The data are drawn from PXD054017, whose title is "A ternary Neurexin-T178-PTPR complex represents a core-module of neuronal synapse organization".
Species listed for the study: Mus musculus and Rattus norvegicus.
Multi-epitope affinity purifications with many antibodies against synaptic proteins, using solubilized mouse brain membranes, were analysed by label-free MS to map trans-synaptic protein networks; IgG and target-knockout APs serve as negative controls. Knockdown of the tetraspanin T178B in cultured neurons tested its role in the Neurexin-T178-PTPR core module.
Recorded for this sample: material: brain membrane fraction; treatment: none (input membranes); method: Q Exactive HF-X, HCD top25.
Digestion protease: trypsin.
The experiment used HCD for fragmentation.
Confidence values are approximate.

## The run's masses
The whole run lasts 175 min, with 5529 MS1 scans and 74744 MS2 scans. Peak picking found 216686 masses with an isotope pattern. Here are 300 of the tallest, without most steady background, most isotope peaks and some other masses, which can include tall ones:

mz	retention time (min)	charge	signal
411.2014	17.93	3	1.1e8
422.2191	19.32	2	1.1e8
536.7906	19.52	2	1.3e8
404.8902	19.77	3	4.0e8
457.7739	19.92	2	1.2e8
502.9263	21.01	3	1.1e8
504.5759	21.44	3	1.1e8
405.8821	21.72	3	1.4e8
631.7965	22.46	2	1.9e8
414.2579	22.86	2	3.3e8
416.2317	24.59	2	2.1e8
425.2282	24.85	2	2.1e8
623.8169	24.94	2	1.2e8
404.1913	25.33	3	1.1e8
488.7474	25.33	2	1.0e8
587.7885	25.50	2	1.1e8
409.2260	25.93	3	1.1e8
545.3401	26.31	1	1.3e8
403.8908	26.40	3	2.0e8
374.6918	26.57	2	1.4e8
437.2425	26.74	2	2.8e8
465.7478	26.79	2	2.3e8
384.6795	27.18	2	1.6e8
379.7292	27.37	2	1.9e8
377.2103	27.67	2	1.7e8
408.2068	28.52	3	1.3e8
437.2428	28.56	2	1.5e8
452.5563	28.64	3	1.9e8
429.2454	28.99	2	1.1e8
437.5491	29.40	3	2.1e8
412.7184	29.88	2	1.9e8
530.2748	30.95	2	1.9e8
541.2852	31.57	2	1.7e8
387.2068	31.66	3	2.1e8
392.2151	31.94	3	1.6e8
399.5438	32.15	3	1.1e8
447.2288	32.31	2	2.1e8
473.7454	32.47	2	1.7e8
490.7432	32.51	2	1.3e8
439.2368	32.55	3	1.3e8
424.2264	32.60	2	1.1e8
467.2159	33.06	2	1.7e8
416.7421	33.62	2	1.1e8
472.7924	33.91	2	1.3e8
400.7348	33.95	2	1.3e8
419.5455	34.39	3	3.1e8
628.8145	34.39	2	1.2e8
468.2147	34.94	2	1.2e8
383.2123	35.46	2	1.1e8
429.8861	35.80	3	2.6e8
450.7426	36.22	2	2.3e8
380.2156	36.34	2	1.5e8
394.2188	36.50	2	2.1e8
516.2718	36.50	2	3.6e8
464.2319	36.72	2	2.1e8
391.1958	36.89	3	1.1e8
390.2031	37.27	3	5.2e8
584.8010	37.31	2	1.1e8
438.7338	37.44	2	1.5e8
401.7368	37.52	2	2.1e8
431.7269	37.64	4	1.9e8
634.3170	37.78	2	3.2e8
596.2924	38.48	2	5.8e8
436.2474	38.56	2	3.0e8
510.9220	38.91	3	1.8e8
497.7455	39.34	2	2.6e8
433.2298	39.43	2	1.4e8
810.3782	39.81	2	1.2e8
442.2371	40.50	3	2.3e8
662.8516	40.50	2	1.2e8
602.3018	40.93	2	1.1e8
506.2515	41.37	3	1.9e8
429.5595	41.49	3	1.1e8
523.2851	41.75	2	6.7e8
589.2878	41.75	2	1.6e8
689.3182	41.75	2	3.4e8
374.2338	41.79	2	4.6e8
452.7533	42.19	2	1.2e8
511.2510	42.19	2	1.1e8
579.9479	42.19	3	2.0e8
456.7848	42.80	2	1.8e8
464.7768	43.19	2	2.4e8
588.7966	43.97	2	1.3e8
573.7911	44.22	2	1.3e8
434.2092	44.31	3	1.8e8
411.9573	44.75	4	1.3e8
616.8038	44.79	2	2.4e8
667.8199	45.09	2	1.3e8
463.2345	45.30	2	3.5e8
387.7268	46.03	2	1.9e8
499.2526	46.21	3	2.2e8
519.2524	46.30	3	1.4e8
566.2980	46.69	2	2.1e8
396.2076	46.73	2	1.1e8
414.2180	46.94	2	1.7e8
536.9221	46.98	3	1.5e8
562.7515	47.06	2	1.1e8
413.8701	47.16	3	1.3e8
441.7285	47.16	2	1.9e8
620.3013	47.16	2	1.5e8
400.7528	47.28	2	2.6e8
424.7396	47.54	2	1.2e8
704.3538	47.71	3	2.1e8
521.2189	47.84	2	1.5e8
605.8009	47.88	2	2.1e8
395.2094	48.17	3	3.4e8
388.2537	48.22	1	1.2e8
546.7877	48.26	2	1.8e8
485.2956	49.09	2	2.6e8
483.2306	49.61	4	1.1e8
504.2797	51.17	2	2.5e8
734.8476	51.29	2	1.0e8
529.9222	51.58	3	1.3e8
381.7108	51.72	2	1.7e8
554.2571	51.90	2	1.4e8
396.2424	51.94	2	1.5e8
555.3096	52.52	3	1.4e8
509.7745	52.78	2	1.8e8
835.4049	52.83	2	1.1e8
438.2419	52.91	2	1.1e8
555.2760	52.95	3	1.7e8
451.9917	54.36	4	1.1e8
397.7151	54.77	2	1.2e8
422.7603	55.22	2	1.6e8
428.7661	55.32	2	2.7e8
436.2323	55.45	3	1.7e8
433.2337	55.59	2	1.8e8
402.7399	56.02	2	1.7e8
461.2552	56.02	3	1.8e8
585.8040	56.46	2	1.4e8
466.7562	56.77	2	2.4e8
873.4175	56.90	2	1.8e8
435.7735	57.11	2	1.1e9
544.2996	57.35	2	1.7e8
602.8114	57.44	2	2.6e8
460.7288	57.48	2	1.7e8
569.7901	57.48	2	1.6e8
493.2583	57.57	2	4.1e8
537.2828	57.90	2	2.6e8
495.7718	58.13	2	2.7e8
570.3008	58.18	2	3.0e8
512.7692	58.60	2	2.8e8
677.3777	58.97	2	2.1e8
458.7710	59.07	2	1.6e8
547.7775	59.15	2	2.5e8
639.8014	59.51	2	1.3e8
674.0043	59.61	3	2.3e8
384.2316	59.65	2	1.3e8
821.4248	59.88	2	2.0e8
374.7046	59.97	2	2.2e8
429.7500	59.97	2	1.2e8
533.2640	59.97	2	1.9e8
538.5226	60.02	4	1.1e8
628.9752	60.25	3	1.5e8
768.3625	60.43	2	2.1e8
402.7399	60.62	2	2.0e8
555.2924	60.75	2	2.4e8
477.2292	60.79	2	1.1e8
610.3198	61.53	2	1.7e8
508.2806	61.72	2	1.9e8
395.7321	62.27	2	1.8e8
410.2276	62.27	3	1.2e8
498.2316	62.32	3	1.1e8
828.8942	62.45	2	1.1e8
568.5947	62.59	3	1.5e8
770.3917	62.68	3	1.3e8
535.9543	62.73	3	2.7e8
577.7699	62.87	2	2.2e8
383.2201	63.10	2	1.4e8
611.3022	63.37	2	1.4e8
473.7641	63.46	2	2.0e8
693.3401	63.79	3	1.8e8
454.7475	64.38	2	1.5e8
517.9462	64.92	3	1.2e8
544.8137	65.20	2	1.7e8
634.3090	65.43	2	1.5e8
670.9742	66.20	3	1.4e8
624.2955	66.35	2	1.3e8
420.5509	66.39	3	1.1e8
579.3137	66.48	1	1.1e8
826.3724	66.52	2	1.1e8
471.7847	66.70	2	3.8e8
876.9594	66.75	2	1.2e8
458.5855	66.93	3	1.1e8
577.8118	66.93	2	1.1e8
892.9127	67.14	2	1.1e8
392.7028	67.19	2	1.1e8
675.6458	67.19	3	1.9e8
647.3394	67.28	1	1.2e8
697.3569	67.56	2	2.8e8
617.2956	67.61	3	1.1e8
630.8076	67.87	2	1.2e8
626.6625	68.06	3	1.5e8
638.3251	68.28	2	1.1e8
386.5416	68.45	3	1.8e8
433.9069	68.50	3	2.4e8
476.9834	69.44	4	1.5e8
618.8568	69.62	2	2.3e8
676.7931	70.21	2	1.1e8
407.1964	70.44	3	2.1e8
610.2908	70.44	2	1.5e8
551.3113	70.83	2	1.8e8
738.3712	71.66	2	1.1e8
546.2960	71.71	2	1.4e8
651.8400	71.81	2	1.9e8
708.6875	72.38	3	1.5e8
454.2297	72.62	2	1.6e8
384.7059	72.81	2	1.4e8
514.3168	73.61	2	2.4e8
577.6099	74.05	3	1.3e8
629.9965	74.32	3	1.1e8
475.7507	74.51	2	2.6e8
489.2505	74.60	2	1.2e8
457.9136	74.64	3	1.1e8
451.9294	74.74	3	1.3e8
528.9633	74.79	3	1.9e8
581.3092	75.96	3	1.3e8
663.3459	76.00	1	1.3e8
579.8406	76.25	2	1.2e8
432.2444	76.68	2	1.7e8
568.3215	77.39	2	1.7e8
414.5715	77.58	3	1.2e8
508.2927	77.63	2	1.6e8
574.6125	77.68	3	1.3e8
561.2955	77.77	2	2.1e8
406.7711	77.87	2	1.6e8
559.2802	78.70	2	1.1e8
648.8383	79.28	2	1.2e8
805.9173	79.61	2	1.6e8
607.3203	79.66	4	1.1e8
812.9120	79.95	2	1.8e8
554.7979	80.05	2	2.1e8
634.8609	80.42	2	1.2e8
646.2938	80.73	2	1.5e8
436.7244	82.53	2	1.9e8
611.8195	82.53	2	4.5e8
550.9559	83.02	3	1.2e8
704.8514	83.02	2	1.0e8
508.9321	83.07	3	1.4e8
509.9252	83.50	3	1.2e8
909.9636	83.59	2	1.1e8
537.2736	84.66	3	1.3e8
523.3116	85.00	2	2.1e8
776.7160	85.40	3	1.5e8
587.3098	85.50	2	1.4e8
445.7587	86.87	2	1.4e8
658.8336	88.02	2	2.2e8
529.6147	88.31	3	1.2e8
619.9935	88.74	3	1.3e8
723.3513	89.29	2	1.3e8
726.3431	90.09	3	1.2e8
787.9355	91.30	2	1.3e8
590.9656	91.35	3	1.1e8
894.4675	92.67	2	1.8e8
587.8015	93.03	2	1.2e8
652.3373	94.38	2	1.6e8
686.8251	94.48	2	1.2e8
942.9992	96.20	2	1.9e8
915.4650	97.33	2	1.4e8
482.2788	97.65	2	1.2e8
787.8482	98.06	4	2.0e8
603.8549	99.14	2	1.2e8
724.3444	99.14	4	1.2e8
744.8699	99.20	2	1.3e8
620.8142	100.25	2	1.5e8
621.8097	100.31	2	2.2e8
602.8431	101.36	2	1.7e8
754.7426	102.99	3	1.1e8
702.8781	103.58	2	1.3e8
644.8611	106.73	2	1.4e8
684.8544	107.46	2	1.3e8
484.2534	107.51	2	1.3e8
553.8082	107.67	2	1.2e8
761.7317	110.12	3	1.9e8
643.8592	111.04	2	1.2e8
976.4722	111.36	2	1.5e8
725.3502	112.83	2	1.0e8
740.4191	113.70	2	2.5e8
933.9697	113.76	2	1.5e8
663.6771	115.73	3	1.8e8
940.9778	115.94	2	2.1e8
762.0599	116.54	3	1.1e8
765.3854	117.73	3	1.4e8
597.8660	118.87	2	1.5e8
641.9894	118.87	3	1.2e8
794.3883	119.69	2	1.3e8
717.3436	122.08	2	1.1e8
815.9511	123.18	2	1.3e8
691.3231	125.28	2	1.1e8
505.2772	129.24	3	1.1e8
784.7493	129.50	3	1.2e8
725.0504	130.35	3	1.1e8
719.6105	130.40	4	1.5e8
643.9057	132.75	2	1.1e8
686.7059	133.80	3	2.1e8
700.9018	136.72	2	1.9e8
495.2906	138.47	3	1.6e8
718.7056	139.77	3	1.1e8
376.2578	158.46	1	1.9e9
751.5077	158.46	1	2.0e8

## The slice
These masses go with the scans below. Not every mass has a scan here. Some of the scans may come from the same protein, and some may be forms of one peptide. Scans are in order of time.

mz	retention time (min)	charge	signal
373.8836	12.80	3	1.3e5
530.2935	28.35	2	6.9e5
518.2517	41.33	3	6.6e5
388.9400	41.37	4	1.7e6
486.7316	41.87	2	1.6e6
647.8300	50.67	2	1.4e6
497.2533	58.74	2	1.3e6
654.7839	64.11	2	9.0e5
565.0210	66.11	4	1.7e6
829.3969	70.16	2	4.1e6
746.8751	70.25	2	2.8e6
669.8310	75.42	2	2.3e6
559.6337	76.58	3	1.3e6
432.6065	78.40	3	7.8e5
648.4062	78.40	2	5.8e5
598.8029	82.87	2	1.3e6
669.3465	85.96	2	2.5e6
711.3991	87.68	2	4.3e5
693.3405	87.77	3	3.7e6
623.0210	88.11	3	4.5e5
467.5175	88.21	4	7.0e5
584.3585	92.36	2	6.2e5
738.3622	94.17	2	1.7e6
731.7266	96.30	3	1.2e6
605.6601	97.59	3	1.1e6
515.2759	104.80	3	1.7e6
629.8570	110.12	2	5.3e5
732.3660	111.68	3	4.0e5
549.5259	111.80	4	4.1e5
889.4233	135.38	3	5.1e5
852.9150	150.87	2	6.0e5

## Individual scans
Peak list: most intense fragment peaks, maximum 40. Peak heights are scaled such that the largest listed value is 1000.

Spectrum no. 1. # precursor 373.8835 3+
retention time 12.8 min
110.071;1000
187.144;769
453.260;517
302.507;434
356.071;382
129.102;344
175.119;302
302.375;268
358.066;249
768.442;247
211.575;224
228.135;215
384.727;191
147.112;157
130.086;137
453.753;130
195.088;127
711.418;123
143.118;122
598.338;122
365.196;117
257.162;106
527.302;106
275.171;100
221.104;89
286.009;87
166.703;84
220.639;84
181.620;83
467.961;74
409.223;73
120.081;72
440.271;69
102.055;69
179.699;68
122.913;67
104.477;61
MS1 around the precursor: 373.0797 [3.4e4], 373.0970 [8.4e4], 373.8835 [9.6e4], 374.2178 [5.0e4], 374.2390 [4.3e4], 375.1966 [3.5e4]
Peptide: TIHGLASHKR
Match probability: 99%
Lower-ranked matches: n/a
Peak assignments:
  110.071 imm(H)
  187.144 a2
  453.260 y8++
  302.507 y8+++
  175.119 y1
  768.442 y7
  384.727 y7++
  195.088 int(HG)
  711.418 y6
  598.338 y5
  527.302 y4
  220.639 y3++
  409.223 b4
  440.271 y3

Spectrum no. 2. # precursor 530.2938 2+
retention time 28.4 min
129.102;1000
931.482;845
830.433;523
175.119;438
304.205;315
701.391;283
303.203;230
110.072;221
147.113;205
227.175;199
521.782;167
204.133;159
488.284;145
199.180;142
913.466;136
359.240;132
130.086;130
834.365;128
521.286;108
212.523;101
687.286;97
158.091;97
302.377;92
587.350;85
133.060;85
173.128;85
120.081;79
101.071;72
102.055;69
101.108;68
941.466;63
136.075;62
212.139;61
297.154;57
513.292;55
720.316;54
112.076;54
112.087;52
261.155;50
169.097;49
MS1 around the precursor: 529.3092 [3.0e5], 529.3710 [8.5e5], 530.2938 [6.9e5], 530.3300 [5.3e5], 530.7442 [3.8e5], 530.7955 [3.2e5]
Peptide: KTENVEALR
Match probability: 99%
Lower-ranked matches: n/a
Peak assignments:
  931.482 y8
  830.433 y7
  175.119 y1
  701.391 y6
  521.782 precursor-NH3++
  488.284 y4
  913.466 y8-H2O
  359.240 y3
  521.286 precursor-H2O++
  158.091 y1-NH3
  587.350 y5
  102.055 imm(E)
  101.108 a1
  212.139 b2-H2O
  112.087 imm(R-NH3)

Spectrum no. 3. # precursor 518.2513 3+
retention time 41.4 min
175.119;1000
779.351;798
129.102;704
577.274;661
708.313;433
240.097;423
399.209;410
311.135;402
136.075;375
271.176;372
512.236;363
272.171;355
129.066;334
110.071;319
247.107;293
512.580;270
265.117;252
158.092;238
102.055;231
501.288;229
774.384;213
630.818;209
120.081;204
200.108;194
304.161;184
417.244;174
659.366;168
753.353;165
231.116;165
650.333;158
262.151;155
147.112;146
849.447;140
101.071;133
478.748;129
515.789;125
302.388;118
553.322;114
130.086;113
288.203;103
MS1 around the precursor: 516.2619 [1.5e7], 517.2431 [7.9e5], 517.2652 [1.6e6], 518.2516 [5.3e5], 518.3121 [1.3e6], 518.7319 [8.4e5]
Peptide: EYDDKKDFLHSR
Match probability: 99%
Lower-ranked matches: n/a
Peak assignments:
  175.119 y1
  779.351 b6
  399.209 y3
  136.075 imm(Y)
  512.236 precursor-H2O+++
  110.071 imm(H)
  512.580 precursor-NH3+++
  265.117 a2
  158.092 y1-NH3
  102.055 a1
  774.384 y6
  630.818 y10++
  120.081 imm(F)
  200.108 y3++
  659.366 y5
  262.151 y2
  515.789 y8++

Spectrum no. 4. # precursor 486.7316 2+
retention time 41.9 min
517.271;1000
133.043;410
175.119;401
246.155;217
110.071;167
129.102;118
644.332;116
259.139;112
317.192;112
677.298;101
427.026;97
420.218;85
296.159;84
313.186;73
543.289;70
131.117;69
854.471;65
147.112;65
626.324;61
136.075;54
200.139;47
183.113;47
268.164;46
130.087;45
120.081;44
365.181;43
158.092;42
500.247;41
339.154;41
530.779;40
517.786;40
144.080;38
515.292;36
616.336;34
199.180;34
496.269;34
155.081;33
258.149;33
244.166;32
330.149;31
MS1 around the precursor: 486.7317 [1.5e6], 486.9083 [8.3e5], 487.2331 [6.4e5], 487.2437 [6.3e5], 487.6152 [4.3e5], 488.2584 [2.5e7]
Peptide: [Gln->pyro-Glu]-QALC[Carbamidomethyl]PGSTR
Match probability: 98%
Lower-ranked matches: n/a
Peak assignments:
  517.271 y5
  133.043 imm(C(cam))
  175.119 y1
  259.139 y5++
  677.298 y6
  420.218 y4
  296.159 b3
  268.164 a3
  158.092 y1-NH3
  500.247 y5-NH3
  339.154 y6++
  155.081 a2
  330.149 y6-H2O++

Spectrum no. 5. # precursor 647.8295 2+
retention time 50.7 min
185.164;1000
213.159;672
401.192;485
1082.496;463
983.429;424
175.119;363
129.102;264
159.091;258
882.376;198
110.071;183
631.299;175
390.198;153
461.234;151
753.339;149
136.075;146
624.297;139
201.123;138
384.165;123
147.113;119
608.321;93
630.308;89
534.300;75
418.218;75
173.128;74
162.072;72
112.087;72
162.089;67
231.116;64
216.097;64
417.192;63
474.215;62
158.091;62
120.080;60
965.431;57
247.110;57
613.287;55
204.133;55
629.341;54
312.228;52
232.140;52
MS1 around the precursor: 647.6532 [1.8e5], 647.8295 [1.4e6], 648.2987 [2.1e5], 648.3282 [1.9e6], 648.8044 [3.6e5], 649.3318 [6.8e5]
Peptide: VIVTEEYANEK
Match probability: 99%
Lower-ranked matches: n/a
Peak assignments:
  185.164 a2
  213.159 b2
  1082.496 y9
  983.429 y8
  129.102 y1-H2O
  882.376 y7
  390.198 y3
  461.234 y4
  753.339 y6
  136.075 imm(Y)
  624.297 y5
  201.123 int(VT)
  147.113 y1
  173.128 int(VT-CO)
  312.228 b3

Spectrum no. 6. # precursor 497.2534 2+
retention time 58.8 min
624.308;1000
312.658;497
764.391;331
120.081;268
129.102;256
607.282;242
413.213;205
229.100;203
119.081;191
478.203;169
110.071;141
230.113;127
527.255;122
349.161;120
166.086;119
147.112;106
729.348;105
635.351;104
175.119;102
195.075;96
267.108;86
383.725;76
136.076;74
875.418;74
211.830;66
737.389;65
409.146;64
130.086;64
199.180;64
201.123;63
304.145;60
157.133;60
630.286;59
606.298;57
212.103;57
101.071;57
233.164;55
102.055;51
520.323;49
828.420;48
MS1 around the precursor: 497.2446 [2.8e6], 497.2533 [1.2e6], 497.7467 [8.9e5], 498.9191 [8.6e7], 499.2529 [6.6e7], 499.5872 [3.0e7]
Peptide: TQEDRVVF
Match probability: 99%
Lower-ranked matches: n/a
Peak assignments:
  764.391 y6
  120.081 imm(F)
  230.113 b2
  166.086 y1
  729.348 b6
  635.351 y5
  875.418 y7-NH3
  630.286 b5
  212.103 b2-H2O
  101.071 imm(Q)
  102.055 imm(E)
  520.323 y4
  828.420 b7

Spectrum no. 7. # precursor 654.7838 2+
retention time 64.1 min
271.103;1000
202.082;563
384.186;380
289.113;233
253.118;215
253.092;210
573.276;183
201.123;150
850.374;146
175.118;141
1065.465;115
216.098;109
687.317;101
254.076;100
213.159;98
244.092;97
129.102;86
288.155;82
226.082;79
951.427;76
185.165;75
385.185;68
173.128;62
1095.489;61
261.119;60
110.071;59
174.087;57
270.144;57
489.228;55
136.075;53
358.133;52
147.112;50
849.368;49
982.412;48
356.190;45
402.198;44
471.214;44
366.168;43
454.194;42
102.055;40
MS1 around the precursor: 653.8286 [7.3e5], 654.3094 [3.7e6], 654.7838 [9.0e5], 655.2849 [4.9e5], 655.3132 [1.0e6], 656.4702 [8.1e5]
Peptide: NENTYNPWDR
Match probability: 99%
Lower-ranked matches: n/a
Peak assignments:
  573.276 y4
  850.374 y6
  175.118 y1
  1065.465 y8
  216.098 a2
  687.317 y5
  244.092 b2
  226.082 b2-H2O
  951.427 y7
  136.075 imm(Y)
  358.133 b3
  102.055 imm(E)

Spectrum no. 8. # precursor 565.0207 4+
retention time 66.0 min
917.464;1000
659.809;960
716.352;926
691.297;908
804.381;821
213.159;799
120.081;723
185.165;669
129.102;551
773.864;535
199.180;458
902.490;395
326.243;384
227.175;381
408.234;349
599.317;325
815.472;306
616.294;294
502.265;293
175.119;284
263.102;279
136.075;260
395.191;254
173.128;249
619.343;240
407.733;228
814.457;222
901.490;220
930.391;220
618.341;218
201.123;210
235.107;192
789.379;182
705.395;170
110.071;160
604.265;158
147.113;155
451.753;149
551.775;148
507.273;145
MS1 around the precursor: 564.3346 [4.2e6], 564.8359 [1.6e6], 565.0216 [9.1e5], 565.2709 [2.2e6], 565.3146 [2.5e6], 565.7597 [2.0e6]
Peptide: KFPEPPINEDEDEDVKAER
Match probability: 60%
Lower-ranked matches: n/a
Peak assignments:
  120.081 imm(F)
  599.317 b5
  502.265 b4
  175.119 y1

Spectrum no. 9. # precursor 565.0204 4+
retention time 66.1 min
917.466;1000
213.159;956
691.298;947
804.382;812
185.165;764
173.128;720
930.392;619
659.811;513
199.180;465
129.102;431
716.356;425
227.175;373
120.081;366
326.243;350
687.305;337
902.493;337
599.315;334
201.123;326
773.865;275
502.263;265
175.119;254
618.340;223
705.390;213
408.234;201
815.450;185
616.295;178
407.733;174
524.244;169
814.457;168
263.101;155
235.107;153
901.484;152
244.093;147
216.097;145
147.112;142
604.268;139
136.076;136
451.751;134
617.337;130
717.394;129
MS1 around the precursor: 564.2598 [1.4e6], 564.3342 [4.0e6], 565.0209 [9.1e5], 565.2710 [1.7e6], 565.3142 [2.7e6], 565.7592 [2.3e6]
Peptide: KFPEPPINEDEDEDVKAER
Match probability: 60%
Lower-ranked matches: n/a
Peak assignments:
  120.081 imm(F)
  599.315 b5
  502.263 b4
  175.119 y1
  717.394 y6

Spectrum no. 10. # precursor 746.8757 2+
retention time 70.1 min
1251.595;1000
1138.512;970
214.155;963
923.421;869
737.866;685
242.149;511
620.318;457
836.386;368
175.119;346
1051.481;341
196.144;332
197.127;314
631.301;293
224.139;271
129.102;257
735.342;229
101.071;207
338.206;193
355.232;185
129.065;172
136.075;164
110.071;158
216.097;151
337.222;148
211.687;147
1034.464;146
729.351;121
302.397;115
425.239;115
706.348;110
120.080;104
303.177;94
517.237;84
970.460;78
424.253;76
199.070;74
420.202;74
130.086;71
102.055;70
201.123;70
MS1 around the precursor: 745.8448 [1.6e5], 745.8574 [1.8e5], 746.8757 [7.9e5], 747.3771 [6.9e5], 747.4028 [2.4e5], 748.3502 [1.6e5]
Peptide: QILSQSTDSLNMR
Match probability: 99%
Lower-ranked matches: n/a
Peak assignments:
  1251.595 y11
  1138.512 y10
  214.155 a2
  923.421 y8
  737.866 precursor-H2O++
  242.149 b2
  620.318 y5
  836.386 y7
  175.119 y1
  1051.481 y9
  224.139 b2-H2O
  735.342 y6
  101.071 a1
  338.206 b3-NH3
  355.232 b3
  216.097 int(SQ)
  337.222 b3-H2O
  1034.464 y9-NH3
  425.239 b4-NH3
  517.237 y9-H2O++
  424.253 b4-H2O
  420.202 y3
  201.123 int(LS)

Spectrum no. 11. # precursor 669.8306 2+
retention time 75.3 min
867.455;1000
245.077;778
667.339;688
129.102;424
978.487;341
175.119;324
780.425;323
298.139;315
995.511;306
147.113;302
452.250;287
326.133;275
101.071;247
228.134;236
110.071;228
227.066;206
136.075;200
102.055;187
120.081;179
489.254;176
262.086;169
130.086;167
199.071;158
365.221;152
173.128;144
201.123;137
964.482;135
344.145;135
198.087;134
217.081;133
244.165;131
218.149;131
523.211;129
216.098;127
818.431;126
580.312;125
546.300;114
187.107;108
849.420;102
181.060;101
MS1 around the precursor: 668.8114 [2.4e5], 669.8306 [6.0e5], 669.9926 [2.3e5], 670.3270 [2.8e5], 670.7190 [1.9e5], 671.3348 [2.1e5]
Peptide: EDVQSLSQSFAK
Match probability: 99%
Lower-ranked matches: n/a
Peak assignments:
  867.455 y8
  245.077 b2
  667.339 y6
  129.102 y1-H2O
  978.487 y9-NH3
  780.425 y7
  995.511 y9
  147.113 y1
  452.250 y4
  326.133 b3-H2O
  101.071 imm(Q)
  228.134 int(VQ)
  227.066 b2-H2O
  102.055 a1
  120.081 imm(F)
  489.254 y9-H2O++
  130.086 y1-NH3
  365.221 y3
  201.123 y2-NH3
  344.145 b3
  198.087 int(QS-H2O)
  217.081 a2
  218.149 y2
  216.098 int(QS)
  580.312 y5

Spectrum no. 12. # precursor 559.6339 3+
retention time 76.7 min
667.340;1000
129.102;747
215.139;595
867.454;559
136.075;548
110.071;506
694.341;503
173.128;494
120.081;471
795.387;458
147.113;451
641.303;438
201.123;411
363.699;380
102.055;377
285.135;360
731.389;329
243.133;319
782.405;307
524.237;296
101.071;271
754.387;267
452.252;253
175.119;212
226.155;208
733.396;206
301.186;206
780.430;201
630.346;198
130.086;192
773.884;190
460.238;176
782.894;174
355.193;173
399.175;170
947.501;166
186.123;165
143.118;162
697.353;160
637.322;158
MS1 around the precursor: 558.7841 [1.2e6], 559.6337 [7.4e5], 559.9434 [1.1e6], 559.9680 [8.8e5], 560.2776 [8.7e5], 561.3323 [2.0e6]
Relative to scan 11, this peptide measures about 338.23 Da heavier. Shared peaks include that scan's y1, y4, y6, y7 and y8.
Peptide: IPKEDVQSLSQSFAK
Match probability: 90%
Lower-ranked matches: n/a
Peak assignments:
  667.340 y6
  129.102 y1-H2O
  867.454 y8
  120.081 imm(F)
  147.113 y1
  201.123 y2-NH3
  102.055 imm(E)
  782.405 y14++
  101.071 imm(Q)
  452.252 y4
  780.430 y7
  130.086 y1-NH3
  773.884 y14-NH3++
  782.894 y14++ isotope
  355.193 int(PKE)
  697.353 int(PKEDVQ)

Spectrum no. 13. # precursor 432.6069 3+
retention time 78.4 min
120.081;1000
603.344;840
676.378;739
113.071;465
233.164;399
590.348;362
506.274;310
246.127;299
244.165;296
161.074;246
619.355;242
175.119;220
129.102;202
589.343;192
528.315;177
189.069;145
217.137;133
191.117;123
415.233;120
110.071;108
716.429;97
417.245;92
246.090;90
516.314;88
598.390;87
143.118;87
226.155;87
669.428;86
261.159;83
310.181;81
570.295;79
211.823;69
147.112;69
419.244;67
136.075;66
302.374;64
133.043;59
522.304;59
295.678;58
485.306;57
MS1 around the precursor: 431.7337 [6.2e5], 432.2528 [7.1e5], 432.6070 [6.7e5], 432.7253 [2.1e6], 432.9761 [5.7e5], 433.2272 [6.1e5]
Peptide: KLSVGIAVLGNPK
Match probability: 90%
Lower-ranked matches: n/a
Peak assignments:
  244.165 y2
  129.102 y1-H2O
  528.315 y5
  415.233 y4
  598.390 b6
  226.155 y2-H2O
  669.428 b7
  147.112 y1
  485.306 b5
Another precursor seems to contribute: GMGLSLMR/2 at m/z 432.73, with y1 175.119, b2 189.069, b3 246.090, y3 419.244, y4 506.274, y5 619.355, y6 676.378

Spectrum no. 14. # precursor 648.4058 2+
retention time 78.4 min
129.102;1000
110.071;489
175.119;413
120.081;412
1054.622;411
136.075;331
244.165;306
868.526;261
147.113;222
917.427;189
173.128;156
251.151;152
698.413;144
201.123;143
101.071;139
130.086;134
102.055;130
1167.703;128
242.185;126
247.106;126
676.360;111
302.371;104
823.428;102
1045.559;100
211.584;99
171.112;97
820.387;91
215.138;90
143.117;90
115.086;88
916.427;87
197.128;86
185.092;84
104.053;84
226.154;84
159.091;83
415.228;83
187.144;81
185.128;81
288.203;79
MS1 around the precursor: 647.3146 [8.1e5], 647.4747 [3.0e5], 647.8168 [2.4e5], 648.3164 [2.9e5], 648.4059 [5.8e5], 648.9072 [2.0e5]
The same neutral mass as scan 13, at another charge and at about the same time. The peaks in common include scan 13's y1, y2 and y4.
Peptide: KLSVGIAVLGNPK
Match probability: 99%
Lower-ranked matches: n/a
Peak assignments:
  129.102 y1-H2O
  1054.622 y11
  244.165 y2
  868.526 y9
  147.113 y1
  698.413 y7
  130.086 y1-NH3
  1167.703 y12
  242.185 b2
  226.154 y2-H2O
  415.228 y4

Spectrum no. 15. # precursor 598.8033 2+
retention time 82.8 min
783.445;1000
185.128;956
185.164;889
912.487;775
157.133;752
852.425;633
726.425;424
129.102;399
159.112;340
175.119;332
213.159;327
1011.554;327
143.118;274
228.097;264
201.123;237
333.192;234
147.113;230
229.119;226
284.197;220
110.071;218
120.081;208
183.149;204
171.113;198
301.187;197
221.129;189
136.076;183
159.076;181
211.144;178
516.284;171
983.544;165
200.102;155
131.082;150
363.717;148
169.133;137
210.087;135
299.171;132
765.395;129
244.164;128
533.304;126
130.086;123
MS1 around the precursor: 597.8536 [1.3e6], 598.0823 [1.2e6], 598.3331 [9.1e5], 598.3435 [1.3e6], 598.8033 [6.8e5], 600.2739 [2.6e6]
Peptide: ASSVSTMSLWK
Match probability: 99%
Lower-ranked matches: n/a
Peak assignments:
  852.425 y7
  129.102 y1-H2O
  228.097 b3-H2O
  333.192 y2
  147.113 y1
  159.076 b2
  516.284 y4-NH3
  131.082 a2
  765.395 y6
  533.304 y4
  130.086 y1-NH3
Another precursor seems to contribute: ALVEGPLNNLR/2 at m/z 598.34, with y1 175.119, b2 185.128, b3 284.197, y6 726.425, y7 783.445, y8 912.487, y9 1011.554

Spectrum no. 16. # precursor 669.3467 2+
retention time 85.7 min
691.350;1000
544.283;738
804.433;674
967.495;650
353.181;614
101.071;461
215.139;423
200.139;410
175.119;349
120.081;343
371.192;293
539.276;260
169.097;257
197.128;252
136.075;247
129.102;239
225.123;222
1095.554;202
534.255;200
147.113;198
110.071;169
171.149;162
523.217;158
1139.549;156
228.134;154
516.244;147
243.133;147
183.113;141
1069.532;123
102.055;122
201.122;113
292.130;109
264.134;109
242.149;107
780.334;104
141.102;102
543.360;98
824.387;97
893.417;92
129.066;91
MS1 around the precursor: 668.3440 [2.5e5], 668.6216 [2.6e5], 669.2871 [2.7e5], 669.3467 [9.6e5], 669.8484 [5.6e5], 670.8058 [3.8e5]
Peptide: EIQYIFPNASR
Match probability: 99%
Lower-ranked matches: n/a
Peak assignments:
  691.350 y6
  544.283 y5
  804.433 y7
  967.495 y8
  353.181 b3-H2O
  101.071 imm(Q)
  215.139 a2
  175.119 y1
  120.081 imm(F)
  371.192 b3
  539.276 y9-H2O++
  136.075 imm(Y)
  225.123 b2-H2O
  1095.554 y9
  534.255 b4
  516.244 b4-H2O
  243.133 b2
  102.055 a1
  292.130 int(QY)
  264.134 y5-NH3++
  242.149 int(IQ)

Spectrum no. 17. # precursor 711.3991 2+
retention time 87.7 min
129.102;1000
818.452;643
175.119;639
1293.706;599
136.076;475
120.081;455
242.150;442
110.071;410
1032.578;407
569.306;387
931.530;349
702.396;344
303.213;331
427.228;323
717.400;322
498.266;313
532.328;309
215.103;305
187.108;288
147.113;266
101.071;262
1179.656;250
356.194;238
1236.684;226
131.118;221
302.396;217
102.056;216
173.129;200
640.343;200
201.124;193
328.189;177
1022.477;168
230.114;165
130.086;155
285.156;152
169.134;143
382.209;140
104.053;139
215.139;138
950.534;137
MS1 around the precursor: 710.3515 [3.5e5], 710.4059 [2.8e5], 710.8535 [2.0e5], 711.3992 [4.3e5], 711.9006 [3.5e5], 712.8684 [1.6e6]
Peptide: KGGFTLTGQPIFR
Match probability: 99%
Lower-ranked matches: n/a
Peak assignments:
  818.452 y7
  175.119 y1
  1293.706 y12
  120.081 imm(F)
  1032.578 y9
  931.530 y8
  702.396 precursor-H2O++
  717.400 y6
  532.328 y4
  101.071 imm(Q)
  1179.656 y10
  1236.684 y11

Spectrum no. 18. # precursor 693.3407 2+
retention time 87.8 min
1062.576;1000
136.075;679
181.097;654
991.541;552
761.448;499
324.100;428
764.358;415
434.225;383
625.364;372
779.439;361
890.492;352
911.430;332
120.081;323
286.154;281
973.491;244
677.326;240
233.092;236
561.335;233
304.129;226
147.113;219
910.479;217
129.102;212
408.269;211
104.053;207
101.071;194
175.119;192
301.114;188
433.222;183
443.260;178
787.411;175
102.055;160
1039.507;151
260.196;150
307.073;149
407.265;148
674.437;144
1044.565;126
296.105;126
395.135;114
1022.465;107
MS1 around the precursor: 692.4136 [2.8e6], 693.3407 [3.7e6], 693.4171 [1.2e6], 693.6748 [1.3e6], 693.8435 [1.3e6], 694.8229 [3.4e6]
Peptide: YC[Carbamidomethyl]ATESLSSLVR
Match probability: 99%
Lower-ranked matches: n/a
Peak assignments:
  1062.576 y10
  136.075 imm(Y)
  991.541 y9
  761.448 y7
  324.100 b2
  890.492 y8
  561.335 y5
  175.119 y1
  102.055 imm(E)
  1044.565 y10-H2O
  296.105 a2
  395.135 b3
Another precursor seems to contribute: KPQASLPGMEQFSGAC[Carbamidomethyl]LEK/3 at m/z 693.34, with y1 147.113, b6 625.364, y6 677.326, y7 764.358, b8 779.439, b9 910.479, y8 911.430

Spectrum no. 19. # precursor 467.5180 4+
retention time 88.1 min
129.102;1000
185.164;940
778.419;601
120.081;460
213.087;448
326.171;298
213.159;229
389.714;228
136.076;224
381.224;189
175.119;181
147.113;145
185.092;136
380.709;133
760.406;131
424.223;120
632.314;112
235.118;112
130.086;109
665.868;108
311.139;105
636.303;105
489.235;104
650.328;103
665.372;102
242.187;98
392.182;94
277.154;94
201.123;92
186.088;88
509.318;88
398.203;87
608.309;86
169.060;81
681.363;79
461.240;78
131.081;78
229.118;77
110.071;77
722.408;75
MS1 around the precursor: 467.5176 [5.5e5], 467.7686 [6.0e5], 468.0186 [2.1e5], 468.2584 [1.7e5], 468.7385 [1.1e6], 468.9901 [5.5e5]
Peptide: LVPDLYFLKPGDKPHK
Match probability: 90%
Lower-ranked matches: n/a
Peak assignments:
  129.102 y1-H2O
  185.164 a2
  778.419 y7
  120.081 imm(F)
  213.087 int(PD)
  326.171 int(PDL)
  213.159 b2
  389.714 y7++
  136.076 imm(Y)
  381.224 y3
  147.113 y1
  185.092 int(PD-CO)
  380.709 y7-H2O++
  760.406 y7-H2O
  424.223 int(LYF)
  632.314 int(PGDKPH)
  235.118 int(PH)
  130.086 y1-NH3
  665.868 y11++ isotope
  311.139 int(YF)
  636.303 int(PDLYF)
  489.235 int(PDLY)
  665.372 y11++
  242.187 int(LK)
  392.182 int(DLY)
  277.154 int(LY)
  201.123 int(DL-CO)
  509.318 y4
  398.203 int(KPGD)
  681.363 y6
  229.118 int(DL)
  110.071 imm(H)

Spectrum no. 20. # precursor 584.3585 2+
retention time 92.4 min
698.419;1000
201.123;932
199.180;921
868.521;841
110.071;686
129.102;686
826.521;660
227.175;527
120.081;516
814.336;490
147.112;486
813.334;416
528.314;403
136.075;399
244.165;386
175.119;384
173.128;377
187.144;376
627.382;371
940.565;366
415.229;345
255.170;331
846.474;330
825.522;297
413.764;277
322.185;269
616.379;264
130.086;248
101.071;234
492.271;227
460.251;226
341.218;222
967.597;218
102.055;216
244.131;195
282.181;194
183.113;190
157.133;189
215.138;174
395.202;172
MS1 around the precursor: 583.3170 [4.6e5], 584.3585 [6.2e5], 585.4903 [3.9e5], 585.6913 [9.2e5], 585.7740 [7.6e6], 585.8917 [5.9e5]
Relative to scan 14, the neutral mass is about 128.09 Da lighter. Recurring here: scan 14's y1, y2, y4, y7 and y9.
Peptide: LSVGIAVLGNPK
Match probability: 99%
Lower-ranked matches: n/a
Peak assignments:
  698.419 y7
  201.123 b2
  868.521 y9
  129.102 y1-H2O
  147.112 y1
  528.314 y5
  244.165 y2
  173.128 a2
  627.382 y6
  415.229 y4
  130.086 y1-NH3
  341.218 int(VGIA)
  967.597 y10
  244.131 int(SVG)
  282.181 b3-H2O
  183.113 b2-H2O

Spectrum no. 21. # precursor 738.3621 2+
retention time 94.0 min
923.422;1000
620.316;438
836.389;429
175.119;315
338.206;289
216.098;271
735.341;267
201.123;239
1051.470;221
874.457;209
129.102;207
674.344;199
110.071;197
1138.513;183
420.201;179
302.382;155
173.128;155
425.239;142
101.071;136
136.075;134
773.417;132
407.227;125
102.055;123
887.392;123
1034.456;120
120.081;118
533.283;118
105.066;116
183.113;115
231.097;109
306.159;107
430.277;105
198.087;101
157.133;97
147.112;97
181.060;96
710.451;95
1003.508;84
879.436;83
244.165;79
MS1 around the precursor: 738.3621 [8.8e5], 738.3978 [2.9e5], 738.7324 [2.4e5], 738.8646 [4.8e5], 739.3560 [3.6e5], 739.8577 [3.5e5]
Against scan 10, this peptide measures about 17.03 Da lighter. The peaks in common include scan 10's y1, y3, y5, y6, y7, y8 and y10. Shifted by that mass: that scan's b3 to 338.206.
Peptide: [Gln->pyro-Glu]-QILSQSTDSLNMR
Match probability: 99%
Lower-ranked matches: n/a
Peak assignments:
  923.422 y8
  620.316 y5
  836.389 y7
  175.119 y1
  338.206 b3
  216.098 int(SQ)
  735.341 y6
  201.123 int(LS)
  1138.513 y10
  420.201 y3
  173.128 int(LS-CO)
  425.239 b4
  101.071 imm(Q)
  407.227 b4-H2O
  1034.456 y9-NH3
  533.283 y4
  183.113 int(LS-H2O)
  306.159 y2
  198.087 int(SQ-H2O)
Another precursor seems to contribute: AIAKGVGIISEGNETVEDIAAR/3 at m/z 738.40, with y4 430.277, y6 674.344, b8 710.451, y7 773.417, y8 874.457, y9 1003.508

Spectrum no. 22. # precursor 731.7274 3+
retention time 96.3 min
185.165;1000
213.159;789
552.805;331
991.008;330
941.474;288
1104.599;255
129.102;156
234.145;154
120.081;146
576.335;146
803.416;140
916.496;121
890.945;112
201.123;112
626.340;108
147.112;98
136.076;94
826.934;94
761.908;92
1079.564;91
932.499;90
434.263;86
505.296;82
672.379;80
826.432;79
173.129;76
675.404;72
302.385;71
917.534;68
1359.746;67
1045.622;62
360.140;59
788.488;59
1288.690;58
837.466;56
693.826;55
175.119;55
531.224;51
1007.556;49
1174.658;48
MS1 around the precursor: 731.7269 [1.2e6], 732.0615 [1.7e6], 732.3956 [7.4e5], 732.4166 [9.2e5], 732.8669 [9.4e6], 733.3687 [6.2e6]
Relative to scan 5, the neutral mass is about 898.52 Da heavier. Shared peaks include that scan's b2 and y1. Moved by the same mass: that scan's y4 to 1359.746 (y13 here).
Peptide: VIVTEEYANEKELVAASLSK
Match probability: 99%
Lower-ranked matches: n/a
Peak assignments:
  185.165 a2
  213.159 b2
  991.008 y18++
  941.474 y17++
  129.102 y1-H2O
  234.145 y2
  576.335 y6
  890.945 y16++
  201.123 int(VT)
  147.112 y1
  136.076 imm(Y)
  826.934 y15++ isotope
  761.908 y14++
  434.263 y4
  505.296 y5
  826.432 y15++
  173.129 int(VT-CO)
  675.404 y7
  917.534 y9
  1359.746 y13
  1045.622 y10
  360.140 int(TEE)
  788.488 y8
  1174.658 y11

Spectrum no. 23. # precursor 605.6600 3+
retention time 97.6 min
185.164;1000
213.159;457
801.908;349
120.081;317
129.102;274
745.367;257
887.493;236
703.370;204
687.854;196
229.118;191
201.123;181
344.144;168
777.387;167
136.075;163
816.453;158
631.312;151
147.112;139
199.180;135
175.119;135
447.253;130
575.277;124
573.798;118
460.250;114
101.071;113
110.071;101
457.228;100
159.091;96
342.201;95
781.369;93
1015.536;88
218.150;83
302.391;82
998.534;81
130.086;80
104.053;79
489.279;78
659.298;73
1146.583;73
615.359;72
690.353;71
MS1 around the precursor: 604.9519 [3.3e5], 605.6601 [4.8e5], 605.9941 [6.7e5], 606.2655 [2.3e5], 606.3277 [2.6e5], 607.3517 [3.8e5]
Peptide: VLLDLDMQAIKDNQAK
Match probability: 99%
Lower-ranked matches: n/a
Peak assignments:
  185.164 a2
  213.159 b2
  801.908 y14++
  129.102 y1-H2O
  745.367 y13++
  887.493 y8
  703.370 y6
  687.854 y12++
  229.118 int(LD)
  201.123 y2-NH3
  344.144 int(DLD)
  816.453 y7
  631.312 y11++
  147.112 y1
  575.277 y5
  573.798 y10++
  460.250 y4
  101.071 imm(Q)
  457.228 int(LDLD)
  342.201 int(LLD)
  218.150 y2
  130.086 y1-NH3
  104.053 imm(M)
  1146.583 y10

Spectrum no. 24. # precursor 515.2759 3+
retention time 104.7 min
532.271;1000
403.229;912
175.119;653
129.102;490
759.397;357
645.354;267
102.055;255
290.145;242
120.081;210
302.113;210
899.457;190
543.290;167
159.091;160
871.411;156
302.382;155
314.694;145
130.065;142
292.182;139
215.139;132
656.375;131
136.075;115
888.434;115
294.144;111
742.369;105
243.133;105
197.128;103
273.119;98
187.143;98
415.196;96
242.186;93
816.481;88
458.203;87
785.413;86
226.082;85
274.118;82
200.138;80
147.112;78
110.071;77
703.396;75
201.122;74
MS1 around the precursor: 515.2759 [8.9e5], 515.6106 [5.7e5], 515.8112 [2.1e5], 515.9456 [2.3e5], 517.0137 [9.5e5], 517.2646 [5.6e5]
Peptide: LKDWIENLEIDR
Match probability: 99%
Lower-ranked matches: n/a
Peak assignments:
  532.271 y4
  403.229 y3
  175.119 y1
  759.397 y6
  645.354 y5
  102.055 imm(E)
  290.145 y2
  302.113 int(DW)
  899.457 b7
  543.290 b4
  159.091 imm(W)
  871.411 y7-NH3
  215.139 int(IE-CO)
  656.375 b5
  888.434 y7
  742.369 y6-NH3
  243.133 int(IE)
  273.119 y2-NH3
  415.196 int(DWI)
  242.186 b2
  785.413 b6
  274.118 int(DW-CO)

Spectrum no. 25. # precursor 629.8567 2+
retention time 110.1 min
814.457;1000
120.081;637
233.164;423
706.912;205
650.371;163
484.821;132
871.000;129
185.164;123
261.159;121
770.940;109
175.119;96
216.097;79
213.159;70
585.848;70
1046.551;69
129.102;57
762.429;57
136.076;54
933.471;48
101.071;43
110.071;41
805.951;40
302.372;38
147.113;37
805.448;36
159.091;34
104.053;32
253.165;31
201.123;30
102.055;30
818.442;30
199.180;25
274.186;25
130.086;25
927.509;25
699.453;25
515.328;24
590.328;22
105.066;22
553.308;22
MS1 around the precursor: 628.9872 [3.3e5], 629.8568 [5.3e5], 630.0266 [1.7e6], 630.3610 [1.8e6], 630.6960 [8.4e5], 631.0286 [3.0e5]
Relative to scan 23, the neutral mass is about 556.26 Da lighter. Shared peaks include scan 23's b2 and y1. Shifted by that mass: scan 23's y10 to 590.328 (y5 here).
Peptide: VLLDLDMQAIK
Match probability: 90%
Lower-ranked matches: n/a
Peak assignments:
  185.164 a2
  213.159 b2
  1046.551 y9
  129.102 y1-H2O
  933.471 y8
  101.071 imm(Q)
  147.113 y1
  104.053 imm(M)
  818.442 y7
  130.086 y1-NH3
  590.328 y5

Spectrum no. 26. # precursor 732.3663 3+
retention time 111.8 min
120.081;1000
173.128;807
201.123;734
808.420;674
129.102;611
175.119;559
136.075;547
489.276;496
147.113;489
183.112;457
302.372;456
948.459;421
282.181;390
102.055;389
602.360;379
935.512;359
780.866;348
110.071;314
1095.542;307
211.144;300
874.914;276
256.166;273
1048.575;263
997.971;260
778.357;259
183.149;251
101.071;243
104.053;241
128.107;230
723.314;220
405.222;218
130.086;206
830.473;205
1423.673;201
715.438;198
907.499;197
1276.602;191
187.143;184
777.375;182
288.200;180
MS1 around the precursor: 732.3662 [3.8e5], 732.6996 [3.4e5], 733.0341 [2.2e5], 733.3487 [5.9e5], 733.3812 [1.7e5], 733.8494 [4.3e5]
Peptide: VTVFSTHFMDEADILADRK
Match probability: 99%
Lower-ranked matches: n/a
Peak assignments:
  120.081 imm(F)
  173.128 a2
  201.123 b2
  129.102 y1-H2O
  489.276 y4
  147.113 y1
  183.112 b2-H2O
  948.459 y16++
  282.181 b3-H2O
  102.055 imm(E)
  602.360 y5
  780.866 y13++
  110.071 imm(H)
  874.914 y15++
  997.971 y17++
  104.053 imm(M)
  130.086 y1-NH3
  830.473 y7
  1423.673 y12
  715.438 y6
  1276.602 y11

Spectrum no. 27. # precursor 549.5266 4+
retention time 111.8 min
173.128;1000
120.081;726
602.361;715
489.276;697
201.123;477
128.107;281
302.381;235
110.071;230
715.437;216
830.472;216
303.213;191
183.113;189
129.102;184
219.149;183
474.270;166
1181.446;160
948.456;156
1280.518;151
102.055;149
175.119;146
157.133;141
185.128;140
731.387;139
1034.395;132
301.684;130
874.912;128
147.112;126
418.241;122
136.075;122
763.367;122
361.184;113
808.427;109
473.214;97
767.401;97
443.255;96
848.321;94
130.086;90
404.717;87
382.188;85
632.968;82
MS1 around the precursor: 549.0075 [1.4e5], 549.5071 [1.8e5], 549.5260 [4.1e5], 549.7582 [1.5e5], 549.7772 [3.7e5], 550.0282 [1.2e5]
Same neutral mass as scan 26, at another charge and at about the same time. Recurring here: scan 26's b2, y1, y4, y5, y6, y7, y15++ and y16++.
Peptide: VTVFSTHFMDEADILADRK
Match probability: 99%
Lower-ranked matches: n/a
Peak assignments:
  173.128 a2
  120.081 imm(F)
  602.361 y5
  489.276 y4
  201.123 b2
  110.071 imm(H)
  715.437 y6
  830.472 y7
  303.213 y2
  183.113 b2-H2O
  129.102 y1-H2O
  948.456 y16++
  102.055 imm(E)
  157.133 int(LA-CO)
  185.128 int(LA)
  301.684 y5++
  874.912 y15++
  147.112 y1
  418.241 y3
  473.214 int(FSTH)
  130.086 y1-NH3

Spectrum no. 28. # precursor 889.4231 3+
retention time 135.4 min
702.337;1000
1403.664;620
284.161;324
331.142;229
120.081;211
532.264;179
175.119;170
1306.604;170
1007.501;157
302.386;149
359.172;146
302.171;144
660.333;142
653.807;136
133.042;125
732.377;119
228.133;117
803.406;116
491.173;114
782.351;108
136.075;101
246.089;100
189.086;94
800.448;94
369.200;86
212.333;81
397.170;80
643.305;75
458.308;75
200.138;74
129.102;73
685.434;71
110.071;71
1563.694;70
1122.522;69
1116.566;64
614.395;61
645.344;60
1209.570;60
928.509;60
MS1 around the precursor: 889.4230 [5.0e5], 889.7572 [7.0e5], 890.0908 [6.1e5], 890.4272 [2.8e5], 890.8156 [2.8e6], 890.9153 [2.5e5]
Peptide: STLMNILC[Carbamidomethyl]GLC[Carbamidomethyl]PPSDGFASIYGHR
Match probability: 99%
Lower-ranked matches: n/a
Peak assignments:
  702.337 y13++
  1403.664 y13
  284.161 b3-H2O
  331.142 int(LC[Carbamidomethyl]G)
  120.081 imm(F)
  532.264 y4
  175.119 y1
  1306.604 y12
  1007.501 y9
  359.172 int(LMN)
  302.171 b3
  660.333 b6
  653.807 y12++
  133.042 imm(C(cam))
  732.377 y6
  228.133 int(NI)
  803.406 y7
  491.173 int(C[Carbamidomethyl]GLC[Carbamidomethyl])
  782.351 y14++
  136.075 imm(Y)
  246.089 int(MN)
  189.086 b2
  369.200 y3
  397.170 int(PPSD)
  643.305 b6-NH3
  200.138 int(NI-CO)
  110.071 imm(H)
  1563.694 y14
  1122.522 y10
  645.344 y5
  1209.570 y11

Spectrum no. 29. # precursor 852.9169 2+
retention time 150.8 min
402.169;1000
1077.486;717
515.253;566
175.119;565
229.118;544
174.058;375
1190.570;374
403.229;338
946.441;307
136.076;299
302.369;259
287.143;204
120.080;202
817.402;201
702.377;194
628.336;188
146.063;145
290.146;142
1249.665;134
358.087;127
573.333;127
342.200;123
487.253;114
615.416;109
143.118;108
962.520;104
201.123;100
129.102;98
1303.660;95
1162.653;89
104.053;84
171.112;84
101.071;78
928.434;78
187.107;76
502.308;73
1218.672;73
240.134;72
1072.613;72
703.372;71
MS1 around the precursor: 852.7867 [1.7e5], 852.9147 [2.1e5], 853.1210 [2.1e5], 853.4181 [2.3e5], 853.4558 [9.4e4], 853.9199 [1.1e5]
Peptide: [Acetyl]-MLDLLMEDEAVLDR
Match probability: 99%
Lower-ranked matches: n/a
Peak assignments:
  402.169 b3
  1077.486 y9
  515.253 b4
  175.119 y1
  229.118 int(LD)
  174.058 b1
  1190.570 y10
  403.229 y3
  946.441 y8
  287.143 b2
  817.402 y7
  702.377 y6
  628.336 b5
  146.063 a1
  290.146 y2
  573.333 y5
  342.200 int(LDL)
  487.253 a4
  143.118 int(AV-CO)
  201.123 int(LD-CO)
  1303.660 y11
  104.053 imm(M)
  171.112 int(AV)
  928.434 y8-H2O
  703.372 y6 isotope

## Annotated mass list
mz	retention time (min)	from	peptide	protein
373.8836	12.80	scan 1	TIHGLASHKR	Map7
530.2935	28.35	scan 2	KTENVEALR	Abca5
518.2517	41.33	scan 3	EYDDKKDFLHSR	Abca5
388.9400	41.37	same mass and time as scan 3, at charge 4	EYDDKKDFLHSR	Abca5
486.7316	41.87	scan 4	[Gln->pyro-Glu]-QALC[Carbamidomethyl]PGSTR	Arhgef2
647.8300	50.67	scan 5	VIVTEEYANEK	Abca5
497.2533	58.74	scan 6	TQEDRVVF	Abca5
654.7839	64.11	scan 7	NENTYNPWDR	Abca5
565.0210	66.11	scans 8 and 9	KFPEPPINEDEDEDVKAER (uncertain)	Abca5, if the peptide is right
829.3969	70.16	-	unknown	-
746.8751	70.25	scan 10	QILSQSTDSLNMR	Arhgef2
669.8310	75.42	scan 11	EDVQSLSQSFAK	Abca5
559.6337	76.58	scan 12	IPKEDVQSLSQSFAK	Abca5
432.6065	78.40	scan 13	KLSVGIAVLGNPK	Abca5
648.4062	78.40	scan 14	KLSVGIAVLGNPK	Abca5
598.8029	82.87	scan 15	ASSVSTMSLWK	Abca5
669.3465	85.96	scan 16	EIQYIFPNASR	Abca5
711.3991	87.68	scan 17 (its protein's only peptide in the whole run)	KGGFTLTGQPIFR	Slc8a1 (rests on one peptide)
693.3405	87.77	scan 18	YC[Carbamidomethyl]ATESLSSLVR	Abca5
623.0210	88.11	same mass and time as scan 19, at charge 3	LVPDLYFLKPGDKPHK	Abca5
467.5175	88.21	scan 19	LVPDLYFLKPGDKPHK	Abca5
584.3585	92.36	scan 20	LSVGIAVLGNPK	Abca5
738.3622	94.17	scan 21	[Gln->pyro-Glu]-QILSQSTDSLNMR	Arhgef2
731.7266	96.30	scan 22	VIVTEEYANEKELVAASLSK	Abca5
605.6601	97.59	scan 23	VLLDLDMQAIKDNQAK	Abca5
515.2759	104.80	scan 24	LKDWIENLEIDR	Abca5
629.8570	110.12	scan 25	VLLDLDMQAIK	Abca5
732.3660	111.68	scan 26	VTVFSTHFMDEADILADRK	Abca5
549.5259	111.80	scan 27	VTVFSTHFMDEADILADRK	Abca5
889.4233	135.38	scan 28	STLMNILC[Carbamidomethyl]GLC[Carbamidomethyl]PPSDGFASIYGHR	Abca5
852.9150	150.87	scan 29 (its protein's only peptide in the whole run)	[Acetyl]-MLDLLMEDEAVLDR	Slc4a4 (rests on one peptide)

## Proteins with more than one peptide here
- Scans 2, 3, 5, 6, 7, 11, 12, 13, 14, 15, 16, 18, 19, 20, 22, 23, 24, 25, 26, 27 and 28: 19 peptides of Cholesterol transporter ABCA5 (Abca5, Q8K448). These scans cover residues 103-122, 490-498, 521-544, 598-613, 622-634, 665-683, 717-728, 831-841, 895-910, 1197-1206, 1298-1309, 1534-1545, 1549-1559, 1571-1585 and 1635-1642 of its 1642 residues. Scans 8 and 9 may belong here too.
- Scans 4, 10 and 21: 2 peptides of Rho guanine nucleotide exchange factor 2 (Arhgef2, Q60875). These scans cover residues 169-181 and 304-312 of its 985 residues.